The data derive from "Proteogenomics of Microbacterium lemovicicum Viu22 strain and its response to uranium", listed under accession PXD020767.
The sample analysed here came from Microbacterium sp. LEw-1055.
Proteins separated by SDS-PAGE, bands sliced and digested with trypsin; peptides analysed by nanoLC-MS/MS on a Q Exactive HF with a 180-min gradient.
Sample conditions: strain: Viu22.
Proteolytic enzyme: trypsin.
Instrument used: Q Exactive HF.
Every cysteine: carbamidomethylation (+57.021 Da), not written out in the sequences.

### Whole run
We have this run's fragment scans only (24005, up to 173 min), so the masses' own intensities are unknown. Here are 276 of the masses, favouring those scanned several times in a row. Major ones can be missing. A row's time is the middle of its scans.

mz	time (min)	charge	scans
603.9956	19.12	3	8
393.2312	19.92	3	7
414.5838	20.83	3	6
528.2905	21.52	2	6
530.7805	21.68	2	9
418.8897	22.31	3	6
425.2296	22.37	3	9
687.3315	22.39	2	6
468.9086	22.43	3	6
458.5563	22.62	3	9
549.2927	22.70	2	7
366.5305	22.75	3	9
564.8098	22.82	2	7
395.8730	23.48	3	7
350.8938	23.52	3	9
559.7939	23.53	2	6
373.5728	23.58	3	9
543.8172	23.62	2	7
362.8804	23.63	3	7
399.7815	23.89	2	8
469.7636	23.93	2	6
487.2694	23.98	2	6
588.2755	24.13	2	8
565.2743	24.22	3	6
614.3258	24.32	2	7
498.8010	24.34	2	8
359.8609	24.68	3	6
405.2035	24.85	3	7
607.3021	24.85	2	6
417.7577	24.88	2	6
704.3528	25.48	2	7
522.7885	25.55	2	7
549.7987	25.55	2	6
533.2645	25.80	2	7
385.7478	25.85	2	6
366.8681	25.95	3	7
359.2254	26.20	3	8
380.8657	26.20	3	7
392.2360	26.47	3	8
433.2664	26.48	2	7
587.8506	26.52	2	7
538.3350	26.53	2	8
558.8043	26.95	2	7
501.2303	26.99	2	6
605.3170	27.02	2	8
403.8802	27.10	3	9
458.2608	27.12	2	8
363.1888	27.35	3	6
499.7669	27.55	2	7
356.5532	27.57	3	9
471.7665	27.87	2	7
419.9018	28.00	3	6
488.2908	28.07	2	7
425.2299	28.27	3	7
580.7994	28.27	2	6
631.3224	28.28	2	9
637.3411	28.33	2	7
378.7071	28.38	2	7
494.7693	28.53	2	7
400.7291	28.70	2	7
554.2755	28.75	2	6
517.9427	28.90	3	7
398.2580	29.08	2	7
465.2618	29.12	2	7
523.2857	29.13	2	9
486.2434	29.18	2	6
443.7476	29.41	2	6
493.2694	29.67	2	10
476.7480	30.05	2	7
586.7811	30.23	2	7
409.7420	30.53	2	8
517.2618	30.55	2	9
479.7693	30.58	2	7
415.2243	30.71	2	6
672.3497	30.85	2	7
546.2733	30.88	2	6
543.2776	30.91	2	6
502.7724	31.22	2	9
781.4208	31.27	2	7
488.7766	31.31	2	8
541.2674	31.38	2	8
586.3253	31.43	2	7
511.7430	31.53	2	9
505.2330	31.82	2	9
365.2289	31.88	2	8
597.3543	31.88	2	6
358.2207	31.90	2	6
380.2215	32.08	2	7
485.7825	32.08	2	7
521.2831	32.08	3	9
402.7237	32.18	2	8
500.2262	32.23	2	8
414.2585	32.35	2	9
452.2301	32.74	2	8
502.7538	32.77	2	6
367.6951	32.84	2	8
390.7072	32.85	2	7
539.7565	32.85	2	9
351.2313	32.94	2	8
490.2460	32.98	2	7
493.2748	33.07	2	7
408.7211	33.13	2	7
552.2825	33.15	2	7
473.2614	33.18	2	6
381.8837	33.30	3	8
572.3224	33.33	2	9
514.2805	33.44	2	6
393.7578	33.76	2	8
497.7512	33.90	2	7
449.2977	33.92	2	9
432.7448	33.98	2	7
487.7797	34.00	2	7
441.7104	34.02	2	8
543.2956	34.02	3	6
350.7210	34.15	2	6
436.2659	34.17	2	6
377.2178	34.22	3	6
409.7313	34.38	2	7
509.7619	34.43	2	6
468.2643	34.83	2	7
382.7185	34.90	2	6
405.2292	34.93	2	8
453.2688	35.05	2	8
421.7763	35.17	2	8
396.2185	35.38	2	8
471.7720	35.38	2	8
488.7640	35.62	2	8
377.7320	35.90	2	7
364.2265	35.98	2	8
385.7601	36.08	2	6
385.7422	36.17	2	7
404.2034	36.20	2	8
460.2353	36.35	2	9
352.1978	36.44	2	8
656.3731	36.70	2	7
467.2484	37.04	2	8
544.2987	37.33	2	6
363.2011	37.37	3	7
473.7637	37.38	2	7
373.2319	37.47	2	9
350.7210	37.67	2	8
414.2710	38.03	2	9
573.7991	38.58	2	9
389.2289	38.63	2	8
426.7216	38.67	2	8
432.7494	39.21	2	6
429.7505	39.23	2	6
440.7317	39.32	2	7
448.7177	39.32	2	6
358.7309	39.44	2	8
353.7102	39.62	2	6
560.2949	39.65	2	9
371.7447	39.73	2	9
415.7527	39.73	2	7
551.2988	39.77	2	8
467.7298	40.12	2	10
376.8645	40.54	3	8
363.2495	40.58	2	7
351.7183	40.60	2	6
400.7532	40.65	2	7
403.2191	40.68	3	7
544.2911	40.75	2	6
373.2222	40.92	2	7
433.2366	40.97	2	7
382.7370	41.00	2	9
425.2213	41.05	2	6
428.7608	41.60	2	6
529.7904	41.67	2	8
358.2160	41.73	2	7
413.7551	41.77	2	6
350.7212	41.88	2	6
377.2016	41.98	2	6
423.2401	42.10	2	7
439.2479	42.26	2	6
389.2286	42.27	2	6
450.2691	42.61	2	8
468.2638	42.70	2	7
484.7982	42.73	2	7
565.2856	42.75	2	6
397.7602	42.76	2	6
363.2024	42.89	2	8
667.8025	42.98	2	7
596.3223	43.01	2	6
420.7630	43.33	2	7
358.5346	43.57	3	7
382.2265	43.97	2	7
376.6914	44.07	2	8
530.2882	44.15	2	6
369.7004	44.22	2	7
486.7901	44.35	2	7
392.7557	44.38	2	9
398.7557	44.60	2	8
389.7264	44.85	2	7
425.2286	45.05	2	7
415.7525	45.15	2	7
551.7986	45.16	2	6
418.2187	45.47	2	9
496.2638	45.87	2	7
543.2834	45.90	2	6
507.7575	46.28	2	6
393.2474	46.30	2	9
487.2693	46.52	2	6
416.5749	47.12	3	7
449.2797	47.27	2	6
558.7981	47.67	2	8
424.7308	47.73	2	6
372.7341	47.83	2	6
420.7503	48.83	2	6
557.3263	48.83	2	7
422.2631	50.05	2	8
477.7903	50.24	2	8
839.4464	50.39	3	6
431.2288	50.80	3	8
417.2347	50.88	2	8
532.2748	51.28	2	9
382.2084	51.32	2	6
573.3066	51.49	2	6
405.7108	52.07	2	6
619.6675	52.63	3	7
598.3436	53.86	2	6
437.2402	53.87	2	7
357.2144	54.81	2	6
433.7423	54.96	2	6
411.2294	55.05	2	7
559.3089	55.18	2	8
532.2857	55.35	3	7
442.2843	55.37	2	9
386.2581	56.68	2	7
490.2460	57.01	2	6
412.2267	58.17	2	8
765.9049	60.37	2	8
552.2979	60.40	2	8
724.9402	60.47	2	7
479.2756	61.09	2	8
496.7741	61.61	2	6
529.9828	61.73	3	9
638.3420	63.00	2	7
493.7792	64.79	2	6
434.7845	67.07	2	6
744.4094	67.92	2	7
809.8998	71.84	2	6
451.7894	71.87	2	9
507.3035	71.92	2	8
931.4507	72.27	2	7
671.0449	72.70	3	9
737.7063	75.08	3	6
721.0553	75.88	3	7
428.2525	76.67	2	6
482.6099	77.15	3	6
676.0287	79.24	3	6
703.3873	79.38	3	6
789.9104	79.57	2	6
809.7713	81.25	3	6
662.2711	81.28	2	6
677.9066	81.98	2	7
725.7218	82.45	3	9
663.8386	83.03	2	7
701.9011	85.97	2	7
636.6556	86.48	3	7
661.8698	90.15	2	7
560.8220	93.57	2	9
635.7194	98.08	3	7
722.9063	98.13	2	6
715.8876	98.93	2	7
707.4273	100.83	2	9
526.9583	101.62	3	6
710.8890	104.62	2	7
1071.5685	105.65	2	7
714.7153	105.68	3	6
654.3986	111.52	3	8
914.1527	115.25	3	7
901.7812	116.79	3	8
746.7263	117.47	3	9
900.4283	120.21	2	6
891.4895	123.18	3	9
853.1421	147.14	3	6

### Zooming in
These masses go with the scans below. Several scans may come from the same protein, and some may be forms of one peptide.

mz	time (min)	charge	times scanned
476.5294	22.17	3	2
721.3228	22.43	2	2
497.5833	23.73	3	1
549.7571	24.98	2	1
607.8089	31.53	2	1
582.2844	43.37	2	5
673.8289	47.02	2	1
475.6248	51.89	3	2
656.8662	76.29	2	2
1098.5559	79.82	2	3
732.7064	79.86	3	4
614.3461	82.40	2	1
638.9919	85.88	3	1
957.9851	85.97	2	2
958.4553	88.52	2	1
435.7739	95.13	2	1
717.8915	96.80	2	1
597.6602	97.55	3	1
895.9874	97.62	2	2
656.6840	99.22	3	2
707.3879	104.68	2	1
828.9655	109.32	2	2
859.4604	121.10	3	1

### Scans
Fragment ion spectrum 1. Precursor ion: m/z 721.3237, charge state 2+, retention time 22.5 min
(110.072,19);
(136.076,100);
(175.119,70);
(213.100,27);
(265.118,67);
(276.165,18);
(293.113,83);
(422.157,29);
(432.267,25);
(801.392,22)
Best hit: YEEMAAEADRTR - 90%
Fragment ions: 175.119 y1, 276.165 y2, 432.267 y3, 293.113 b2, 422.157 b3, 265.118 a2, 136.076 imm. Y

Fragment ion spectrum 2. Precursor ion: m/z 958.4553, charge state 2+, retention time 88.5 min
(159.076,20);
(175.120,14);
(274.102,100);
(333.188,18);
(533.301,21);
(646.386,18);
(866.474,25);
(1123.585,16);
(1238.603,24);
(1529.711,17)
Best hit: TGDLGSFDQEGYLSITGR - 99%
Fragment ions: 175.120 y1, 333.188 y3, 533.301 y5, 646.386 y6, 866.474 y8, 1123.585 y10, 1238.603 y11, 1529.711 y14, 159.076 b2, 274.102 b3

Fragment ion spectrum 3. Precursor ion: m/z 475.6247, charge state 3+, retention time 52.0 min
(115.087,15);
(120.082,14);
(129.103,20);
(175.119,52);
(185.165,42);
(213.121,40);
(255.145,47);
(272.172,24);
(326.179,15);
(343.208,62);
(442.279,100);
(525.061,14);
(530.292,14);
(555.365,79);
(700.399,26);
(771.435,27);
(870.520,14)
Best hit: KGSGTVIGAVIVAPR - 99%
Fragment ions: 175.119 y1, 272.172 y2, 343.208 y3, 442.279 y4, 555.365 y5, 530.292 b6, 700.399 b8, 771.435 b9, 326.179 y3-NH3, 255.145 b3-H2O

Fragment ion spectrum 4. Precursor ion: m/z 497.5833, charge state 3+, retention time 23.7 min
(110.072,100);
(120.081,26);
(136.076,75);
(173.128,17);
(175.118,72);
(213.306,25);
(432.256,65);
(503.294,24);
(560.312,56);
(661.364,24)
Best hit: YSHTNLNTGAGSIR - 90%
Fragment ions: 175.118 y1, 432.256 y4, 503.294 y5, 560.312 y6, 661.364 y7, 110.072 imm. H, 136.076 imm. Y

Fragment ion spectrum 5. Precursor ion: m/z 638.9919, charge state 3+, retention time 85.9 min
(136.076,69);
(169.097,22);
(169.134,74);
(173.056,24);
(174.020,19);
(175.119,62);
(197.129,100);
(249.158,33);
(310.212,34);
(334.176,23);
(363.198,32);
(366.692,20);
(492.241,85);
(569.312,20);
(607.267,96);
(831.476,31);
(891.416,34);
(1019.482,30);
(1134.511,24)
Best hit: MGAPVLLVDGAGNLDESTR - 90%
Fragment ions: 175.119 y1, 363.198 y3, 492.241 y4, 607.267 y5, 891.416 y8, 1019.482 y10, 1134.511 y11, 569.312 b6, 169.097 internal AP, 169.134 internal PV-CO, 173.056 internal DG, 197.129 internal PV, 310.212 internal PVL

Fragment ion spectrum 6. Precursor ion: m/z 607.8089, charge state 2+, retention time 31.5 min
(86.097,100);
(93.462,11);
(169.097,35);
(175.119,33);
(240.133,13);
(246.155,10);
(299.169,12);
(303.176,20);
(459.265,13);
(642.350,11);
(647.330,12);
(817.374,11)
Best hit: GALGVEGGDAAAAR - 90%
Fragment ions: 175.119 y1, 246.155 y2, 459.265 y5, 817.374 y9, 299.169 b4, 86.097 imm. L/I

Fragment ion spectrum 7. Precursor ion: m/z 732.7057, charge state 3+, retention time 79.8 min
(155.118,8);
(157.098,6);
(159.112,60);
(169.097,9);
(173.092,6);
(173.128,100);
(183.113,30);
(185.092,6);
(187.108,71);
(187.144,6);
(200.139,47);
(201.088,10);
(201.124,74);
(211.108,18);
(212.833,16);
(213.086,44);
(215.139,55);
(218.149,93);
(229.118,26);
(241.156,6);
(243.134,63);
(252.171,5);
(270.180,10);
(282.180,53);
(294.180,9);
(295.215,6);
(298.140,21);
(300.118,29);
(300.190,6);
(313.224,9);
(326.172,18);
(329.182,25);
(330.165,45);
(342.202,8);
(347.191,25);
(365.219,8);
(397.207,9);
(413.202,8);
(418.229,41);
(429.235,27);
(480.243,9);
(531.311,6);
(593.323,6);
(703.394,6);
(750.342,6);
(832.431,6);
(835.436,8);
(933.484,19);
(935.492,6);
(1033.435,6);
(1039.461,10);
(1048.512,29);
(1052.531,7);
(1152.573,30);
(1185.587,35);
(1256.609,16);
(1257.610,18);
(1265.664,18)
Best hit: VSIEVSPDLAHDTEATIAEAK - 99%
Fragment ions: 218.149 y2, 347.191 y3, 418.229 y4, 531.311 y5, 703.394 y7, 832.431 y8, 933.484 y9, 1048.512 y10, 1185.587 y11, 1256.609 y12, 187.108 b2, 300.190 b3, 429.235 b4, 200.139 y2-H2O, 201.124 y2-NH3, 329.182 y3-H2O, 330.165 y3-NH3, 169.097 b2-H2O, 282.180 b3-H2O, 159.112 a2, 157.098 internal SP-CO, 173.092 internal AT, 185.092 internal SP, 187.144 internal TI-CO, 201.088 internal EA, 211.108 internal EV-H2O, 213.086 internal PD, 215.139 internal TI, 229.118 internal EV, 243.134 internal IE, 300.118 internal SPD, 326.172 internal PDL, 342.202 internal IEV, 397.207 internal PDLA, 413.202 internal EVSP, 1257.610 y12+i

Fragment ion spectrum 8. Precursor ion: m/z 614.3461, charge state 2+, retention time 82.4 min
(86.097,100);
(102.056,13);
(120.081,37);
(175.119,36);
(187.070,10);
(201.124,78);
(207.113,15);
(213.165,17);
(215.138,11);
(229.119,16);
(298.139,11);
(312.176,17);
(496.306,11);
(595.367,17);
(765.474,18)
Best hit: DLSFGIVALHR - 99%
Fragment ions: 175.119 y1, 312.176 y2, 496.306 y4, 595.367 y5, 765.474 y7, 229.119 b2, 298.139 b3-H2O, 201.124 a2, 86.097 imm. L/I, 120.081 imm. F

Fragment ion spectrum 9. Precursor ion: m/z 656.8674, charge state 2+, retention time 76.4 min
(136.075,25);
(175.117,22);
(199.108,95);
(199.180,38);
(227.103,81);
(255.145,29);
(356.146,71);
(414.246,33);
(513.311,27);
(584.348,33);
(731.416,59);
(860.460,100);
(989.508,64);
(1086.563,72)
Best hit: LLPEEFAVAAPR - 99%
Fragment ions: 175.117 y1, 414.246 y4, 513.311 y5, 584.348 y6, 731.416 y7, 860.460 y8, 989.508 y9, 1086.563 y10, 255.145 y2-NH3, 199.180 a2, 199.108 internal PE-CO, 227.103 internal PE, 356.146 internal PEE

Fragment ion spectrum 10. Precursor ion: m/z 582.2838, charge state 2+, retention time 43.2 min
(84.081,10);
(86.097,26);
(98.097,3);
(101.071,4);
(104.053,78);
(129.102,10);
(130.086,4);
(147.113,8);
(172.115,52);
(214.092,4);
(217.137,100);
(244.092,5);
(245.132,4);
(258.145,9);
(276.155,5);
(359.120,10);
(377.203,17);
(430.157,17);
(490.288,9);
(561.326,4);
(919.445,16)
Best hit: MLDDQALTEK - 99%
Fragment ions: 147.113 y1, 276.155 y2, 377.203 y3, 490.288 y4, 561.326 y5, 919.445 y8, 245.132 b2, 129.102 y1-H2O, 130.086 y1-NH3, 258.145 y2-H2O, 217.137 a2, 244.092 internal DQ, 359.120 internal DDQ, 430.157 internal DDQA, 84.081 imm. K-NH3, 86.097 imm. L/I, 101.071 imm. Q, 104.053 imm. M

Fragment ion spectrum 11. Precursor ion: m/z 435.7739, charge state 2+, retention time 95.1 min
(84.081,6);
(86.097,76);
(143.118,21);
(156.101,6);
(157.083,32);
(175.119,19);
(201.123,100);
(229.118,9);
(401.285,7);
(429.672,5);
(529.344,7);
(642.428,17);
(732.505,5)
Best hit: DILQLLR - 45%; EVLQLLR - 35%
More than one peptide fits the precursor and some of the fragments.
Fragment ions for the first candidate: 175.119 y1, 401.285 y3, 529.344 y4, 642.428 y5, 229.118 b2, 201.123 a2, 86.097 imm. L/I

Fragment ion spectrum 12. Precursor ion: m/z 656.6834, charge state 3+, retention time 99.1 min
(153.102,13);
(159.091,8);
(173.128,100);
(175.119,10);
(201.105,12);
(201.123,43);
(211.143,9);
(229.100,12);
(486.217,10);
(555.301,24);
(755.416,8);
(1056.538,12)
Best hit: TVLPMWAISDVTVAATHR - 90%
Fragment ions: 175.119 y1, 555.301 y5, 755.416 y7, 1056.538 y10, 201.123 b2, 173.128 a2, 201.105 internal PM-CO, 211.143 internal LP, 229.100 internal PM, 486.217 internal PMWA, 159.091 imm. W

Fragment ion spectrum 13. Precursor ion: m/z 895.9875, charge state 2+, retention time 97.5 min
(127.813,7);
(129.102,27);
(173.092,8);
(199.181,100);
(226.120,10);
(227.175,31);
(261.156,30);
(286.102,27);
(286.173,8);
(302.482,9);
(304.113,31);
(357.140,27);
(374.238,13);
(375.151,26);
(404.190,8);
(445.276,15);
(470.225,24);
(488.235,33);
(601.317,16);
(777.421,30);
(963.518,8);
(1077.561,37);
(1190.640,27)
Best hit: LISDTAINSVANFALNK - 99%
Fragment ions: 261.156 y2, 374.238 y3, 445.276 y4, 777.421 y7, 963.518 y9, 1077.561 y10, 1190.640 y11, 227.175 b2, 601.317 b6, 129.102 y1-H2O, 199.181 a2, 173.092 internal TA, 286.102 internal SDT-H2O, 286.173 internal TAI, 304.113 internal SDT, 375.151 internal SDTA, 404.190 internal ANFA

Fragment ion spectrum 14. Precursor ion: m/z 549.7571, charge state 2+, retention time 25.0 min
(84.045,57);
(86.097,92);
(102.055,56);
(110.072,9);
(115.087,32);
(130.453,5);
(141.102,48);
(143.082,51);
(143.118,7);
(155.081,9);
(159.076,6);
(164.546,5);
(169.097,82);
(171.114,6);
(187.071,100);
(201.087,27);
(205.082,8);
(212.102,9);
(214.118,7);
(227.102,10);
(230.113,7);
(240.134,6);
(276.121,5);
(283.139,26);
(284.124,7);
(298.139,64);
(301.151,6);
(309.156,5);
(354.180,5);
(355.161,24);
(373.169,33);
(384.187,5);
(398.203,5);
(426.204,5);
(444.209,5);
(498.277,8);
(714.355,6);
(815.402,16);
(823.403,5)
Best hit: AAASAGPEAPAEG - 99%
Fragment ions: 205.082 y2, 276.121 y3, 373.169 y4, 444.209 y5, 143.082 b2, 214.118 b3, 301.151 b4, 823.403 b10, 187.071 y2-H2O, 355.161 y4-H2O, 426.204 y5-H2O, 283.139 b4-H2O, 354.180 b5-H2O, 115.087 a2, 212.102 internal AAS-H2O, 230.113 internal AAS, 240.134 internal APA, 284.124 internal GPE, 298.139 internal PEA, 84.045 imm. E-H2O, 102.055 imm. E

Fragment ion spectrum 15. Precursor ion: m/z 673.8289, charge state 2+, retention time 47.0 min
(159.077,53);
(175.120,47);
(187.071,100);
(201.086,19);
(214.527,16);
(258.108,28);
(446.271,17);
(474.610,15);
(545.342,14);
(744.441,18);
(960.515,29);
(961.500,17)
Best hit: DAAESEAQVASLR - 99%
Fragment ions: 175.120 y1, 446.271 y4, 545.342 y5, 744.441 y7, 960.515 y9, 187.071 b2, 258.108 b3, 159.077 a2, 201.086 internal AE

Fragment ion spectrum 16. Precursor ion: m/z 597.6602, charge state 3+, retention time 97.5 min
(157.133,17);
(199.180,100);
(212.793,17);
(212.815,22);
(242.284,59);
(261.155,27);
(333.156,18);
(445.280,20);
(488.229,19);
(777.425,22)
The same neutral mass as scan 13, at another charge and at about the same time. The peaks in common include scan 13's y2, y4 and y7.
Best hit: LISDTAINSVANFALNK - 60%
Fragment ions: 261.155 y2, 445.280 y4, 777.425 y7, 199.180 a2, 333.156 internal ANF

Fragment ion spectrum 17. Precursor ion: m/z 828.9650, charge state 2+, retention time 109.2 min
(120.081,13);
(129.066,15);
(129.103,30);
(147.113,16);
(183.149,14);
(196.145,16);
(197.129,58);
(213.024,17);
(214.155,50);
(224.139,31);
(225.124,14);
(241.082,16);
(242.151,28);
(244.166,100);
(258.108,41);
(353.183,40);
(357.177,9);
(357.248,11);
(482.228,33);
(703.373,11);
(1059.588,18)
Best hit: QLQEVLFEELALPK - 90%
Fragment ions: 147.113 y1, 244.166 y2, 357.248 y3, 1059.588 y9, 242.151 b2, 129.103 y1-H2O, 224.139 b2-H2O, 225.124 b2-NH3, 353.183 b3-NH3, 482.228 b4-NH3, 214.155 a2, 258.108 internal QE, 357.177 internal QEV, 120.081 imm. F

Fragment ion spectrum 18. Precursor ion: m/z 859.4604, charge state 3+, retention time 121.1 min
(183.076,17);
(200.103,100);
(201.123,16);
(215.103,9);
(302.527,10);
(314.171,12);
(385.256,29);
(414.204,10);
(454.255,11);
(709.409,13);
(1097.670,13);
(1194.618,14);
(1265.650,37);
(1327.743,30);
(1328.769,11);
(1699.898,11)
Best hit: LSLGLENIDDLKADLEQALAAAHR - 60%; AQVDVYSLADSVTEGLKDVTVPLR as its M+1 isotope - 15%
More than one peptide fits the precursor and some of the fragments.
Fragment ions for the first candidate: 454.255 y4, 709.409 y7, 1194.618 y11, 1265.650 y12, 201.123 b2

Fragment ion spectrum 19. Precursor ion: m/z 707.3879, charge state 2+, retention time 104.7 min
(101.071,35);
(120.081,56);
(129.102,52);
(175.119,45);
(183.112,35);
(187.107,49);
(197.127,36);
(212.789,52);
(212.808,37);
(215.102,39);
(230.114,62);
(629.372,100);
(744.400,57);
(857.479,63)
Best hit: DVTQLLDQAAALR - 90%
Fragment ions: 175.119 y1, 629.372 y6, 744.400 y7, 857.479 y8, 215.102 b2, 187.107 a2, 230.114 internal TQ, 101.071 imm. Q

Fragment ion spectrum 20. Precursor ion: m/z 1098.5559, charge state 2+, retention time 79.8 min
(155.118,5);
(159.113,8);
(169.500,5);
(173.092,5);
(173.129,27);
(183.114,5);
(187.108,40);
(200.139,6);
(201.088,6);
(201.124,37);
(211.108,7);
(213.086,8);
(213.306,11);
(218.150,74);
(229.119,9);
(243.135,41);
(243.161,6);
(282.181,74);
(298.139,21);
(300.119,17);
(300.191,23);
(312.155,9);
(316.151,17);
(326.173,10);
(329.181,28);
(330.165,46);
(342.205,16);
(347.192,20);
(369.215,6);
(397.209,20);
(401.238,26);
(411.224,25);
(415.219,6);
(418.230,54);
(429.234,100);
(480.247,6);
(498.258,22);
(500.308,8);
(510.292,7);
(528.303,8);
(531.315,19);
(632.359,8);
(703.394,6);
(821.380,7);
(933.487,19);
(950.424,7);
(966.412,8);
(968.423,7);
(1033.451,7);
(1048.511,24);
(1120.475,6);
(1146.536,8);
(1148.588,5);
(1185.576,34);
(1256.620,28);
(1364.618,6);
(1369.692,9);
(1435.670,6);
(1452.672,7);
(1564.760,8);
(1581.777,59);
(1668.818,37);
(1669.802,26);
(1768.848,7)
Same neutral mass as scan 7, at another charge and at about the same time. Shared peaks include scan 7's y3, y4, y5, y7, y9, y10, y11 and y12.
Best hit: VSIEVSPDLAHDTEATIAEAK - 99%
Fragment ions: 218.150 y2, 347.192 y3, 418.230 y4, 531.315 y5, 632.359 y6, 703.394 y7, 933.487 y9, 1048.511 y10, 1185.576 y11, 1256.620 y12, 1369.692 y13, 1581.777 y15, 1668.818 y16, 187.108 b2, 300.191 b3, 429.234 b4, 528.303 b5, 1148.588 b11, 1564.760 b15, 200.139 y2-H2O, 201.124 y2-NH3, 329.181 y3-H2O, 330.165 y3-NH3, 282.181 b3-H2O, 411.224 b4-H2O, 510.292 b5-H2O, 159.113 a2, 401.238 a4, 500.308 a5, 173.092 internal AT, 201.088 internal EA, 211.108 internal EV-H2O, 213.086 internal PD, 229.119 internal EV, 243.135 internal IE, 298.139 internal EVS-H2O, 300.119 internal SPD, 316.151 internal EVS, 326.173 internal PDL, 342.205 internal IEV, 397.209 internal PDLA, 415.219 internal EATI

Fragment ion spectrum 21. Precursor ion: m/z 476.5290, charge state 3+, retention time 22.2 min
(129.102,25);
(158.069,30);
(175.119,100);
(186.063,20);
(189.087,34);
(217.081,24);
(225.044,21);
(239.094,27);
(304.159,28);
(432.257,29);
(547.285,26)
Best hit: TDGCVFDDDVER - 90%
Source protein: NADPH-dependent FMN reductase-like domain-containing protein (MTE01_02110, A0A4Y3QG78, Microbacterium testaceum)
Fragment ions: 175.119 y1, 304.159 y2, 217.081 b2, 189.087 a2

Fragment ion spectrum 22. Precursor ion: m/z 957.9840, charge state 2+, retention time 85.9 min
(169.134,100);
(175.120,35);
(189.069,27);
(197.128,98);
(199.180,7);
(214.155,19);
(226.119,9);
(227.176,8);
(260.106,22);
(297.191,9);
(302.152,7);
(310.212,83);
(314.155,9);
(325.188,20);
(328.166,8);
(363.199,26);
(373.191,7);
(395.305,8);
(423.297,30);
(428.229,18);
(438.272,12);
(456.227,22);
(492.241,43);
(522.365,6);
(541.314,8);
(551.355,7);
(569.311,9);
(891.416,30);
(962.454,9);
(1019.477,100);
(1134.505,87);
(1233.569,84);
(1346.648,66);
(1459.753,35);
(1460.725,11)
The same neutral mass as scan 5, at another charge and at about the same time. Shared peaks include that scan's b6, y1, y3, y4, y8, y10 and y11.
Best hit: MGAPVLLVDGAGNLDESTR - 99%
Fragment ions: 175.120 y1, 363.199 y3, 492.241 y4, 891.416 y8, 962.454 y9, 1019.477 y10, 1134.505 y11, 1233.569 y12, 1346.648 y13, 189.069 b2, 260.106 b3, 456.227 b5, 569.311 b6, 428.229 a5, 541.314 a6, 169.134 internal PV-CO, 197.128 internal PV, 199.180 internal LL-CO, 226.119 internal GAP, 227.176 internal LL, 310.212 internal PVL, 325.188 internal GAPV, 423.297 internal PVLL, 522.365 internal PVLLV

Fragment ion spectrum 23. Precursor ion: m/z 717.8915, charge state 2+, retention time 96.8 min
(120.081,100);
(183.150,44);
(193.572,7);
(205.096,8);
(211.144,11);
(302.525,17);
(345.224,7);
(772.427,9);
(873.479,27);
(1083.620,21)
Best hit: FGFPLTDAAAVVAR - 90%
Fragment ions: 345.224 y3, 772.427 y8, 873.479 y9, 1083.620 y11, 205.096 b2, 183.150 internal PL-CO, 211.144 internal PL, 120.081 imm. F

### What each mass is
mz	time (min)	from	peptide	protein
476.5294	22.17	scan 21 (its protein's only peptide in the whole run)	TDGCVFDDDVER	NADPH-dependent FMN reductase-like domain-containing protein (A0A4Y3QG78) (rests on one peptide)
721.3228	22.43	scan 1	YEEMAAEADRTR	-
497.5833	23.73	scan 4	YSHTNLNTGAGSIR	-
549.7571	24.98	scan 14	AAASAGPEAPAEG	-
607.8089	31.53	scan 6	GALGVEGGDAAAAR	-
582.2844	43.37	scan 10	MLDDQALTEK	-
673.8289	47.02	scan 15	DAAESEAQVASLR	-
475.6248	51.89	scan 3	KGSGTVIGAVIVAPR	-
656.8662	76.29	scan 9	LLPEEFAVAAPR	-
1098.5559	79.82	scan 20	VSIEVSPDLAHDTEATIAEAK	-
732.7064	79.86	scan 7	VSIEVSPDLAHDTEATIAEAK	-
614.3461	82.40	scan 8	DLSFGIVALHR	-
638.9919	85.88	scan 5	MGAPVLLVDGAGNLDESTR	-
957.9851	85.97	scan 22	MGAPVLLVDGAGNLDESTR	-
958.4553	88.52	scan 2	TGDLGSFDQEGYLSITGR	-
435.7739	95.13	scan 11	DILQLLR (only a guess)	-
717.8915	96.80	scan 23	FGFPLTDAAAVVAR	-
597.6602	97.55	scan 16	LISDTAINSVANFALNK (uncertain)	-
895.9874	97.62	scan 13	LISDTAINSVANFALNK	-
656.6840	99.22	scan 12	TVLPMWAISDVTVAATHR	-
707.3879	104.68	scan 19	DVTQLLDQAAALR	-
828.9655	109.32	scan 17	QLQEVLFEELALPK	-
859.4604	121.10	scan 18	LSLGLENIDDLKADLEQALAAAHR (uncertain)	-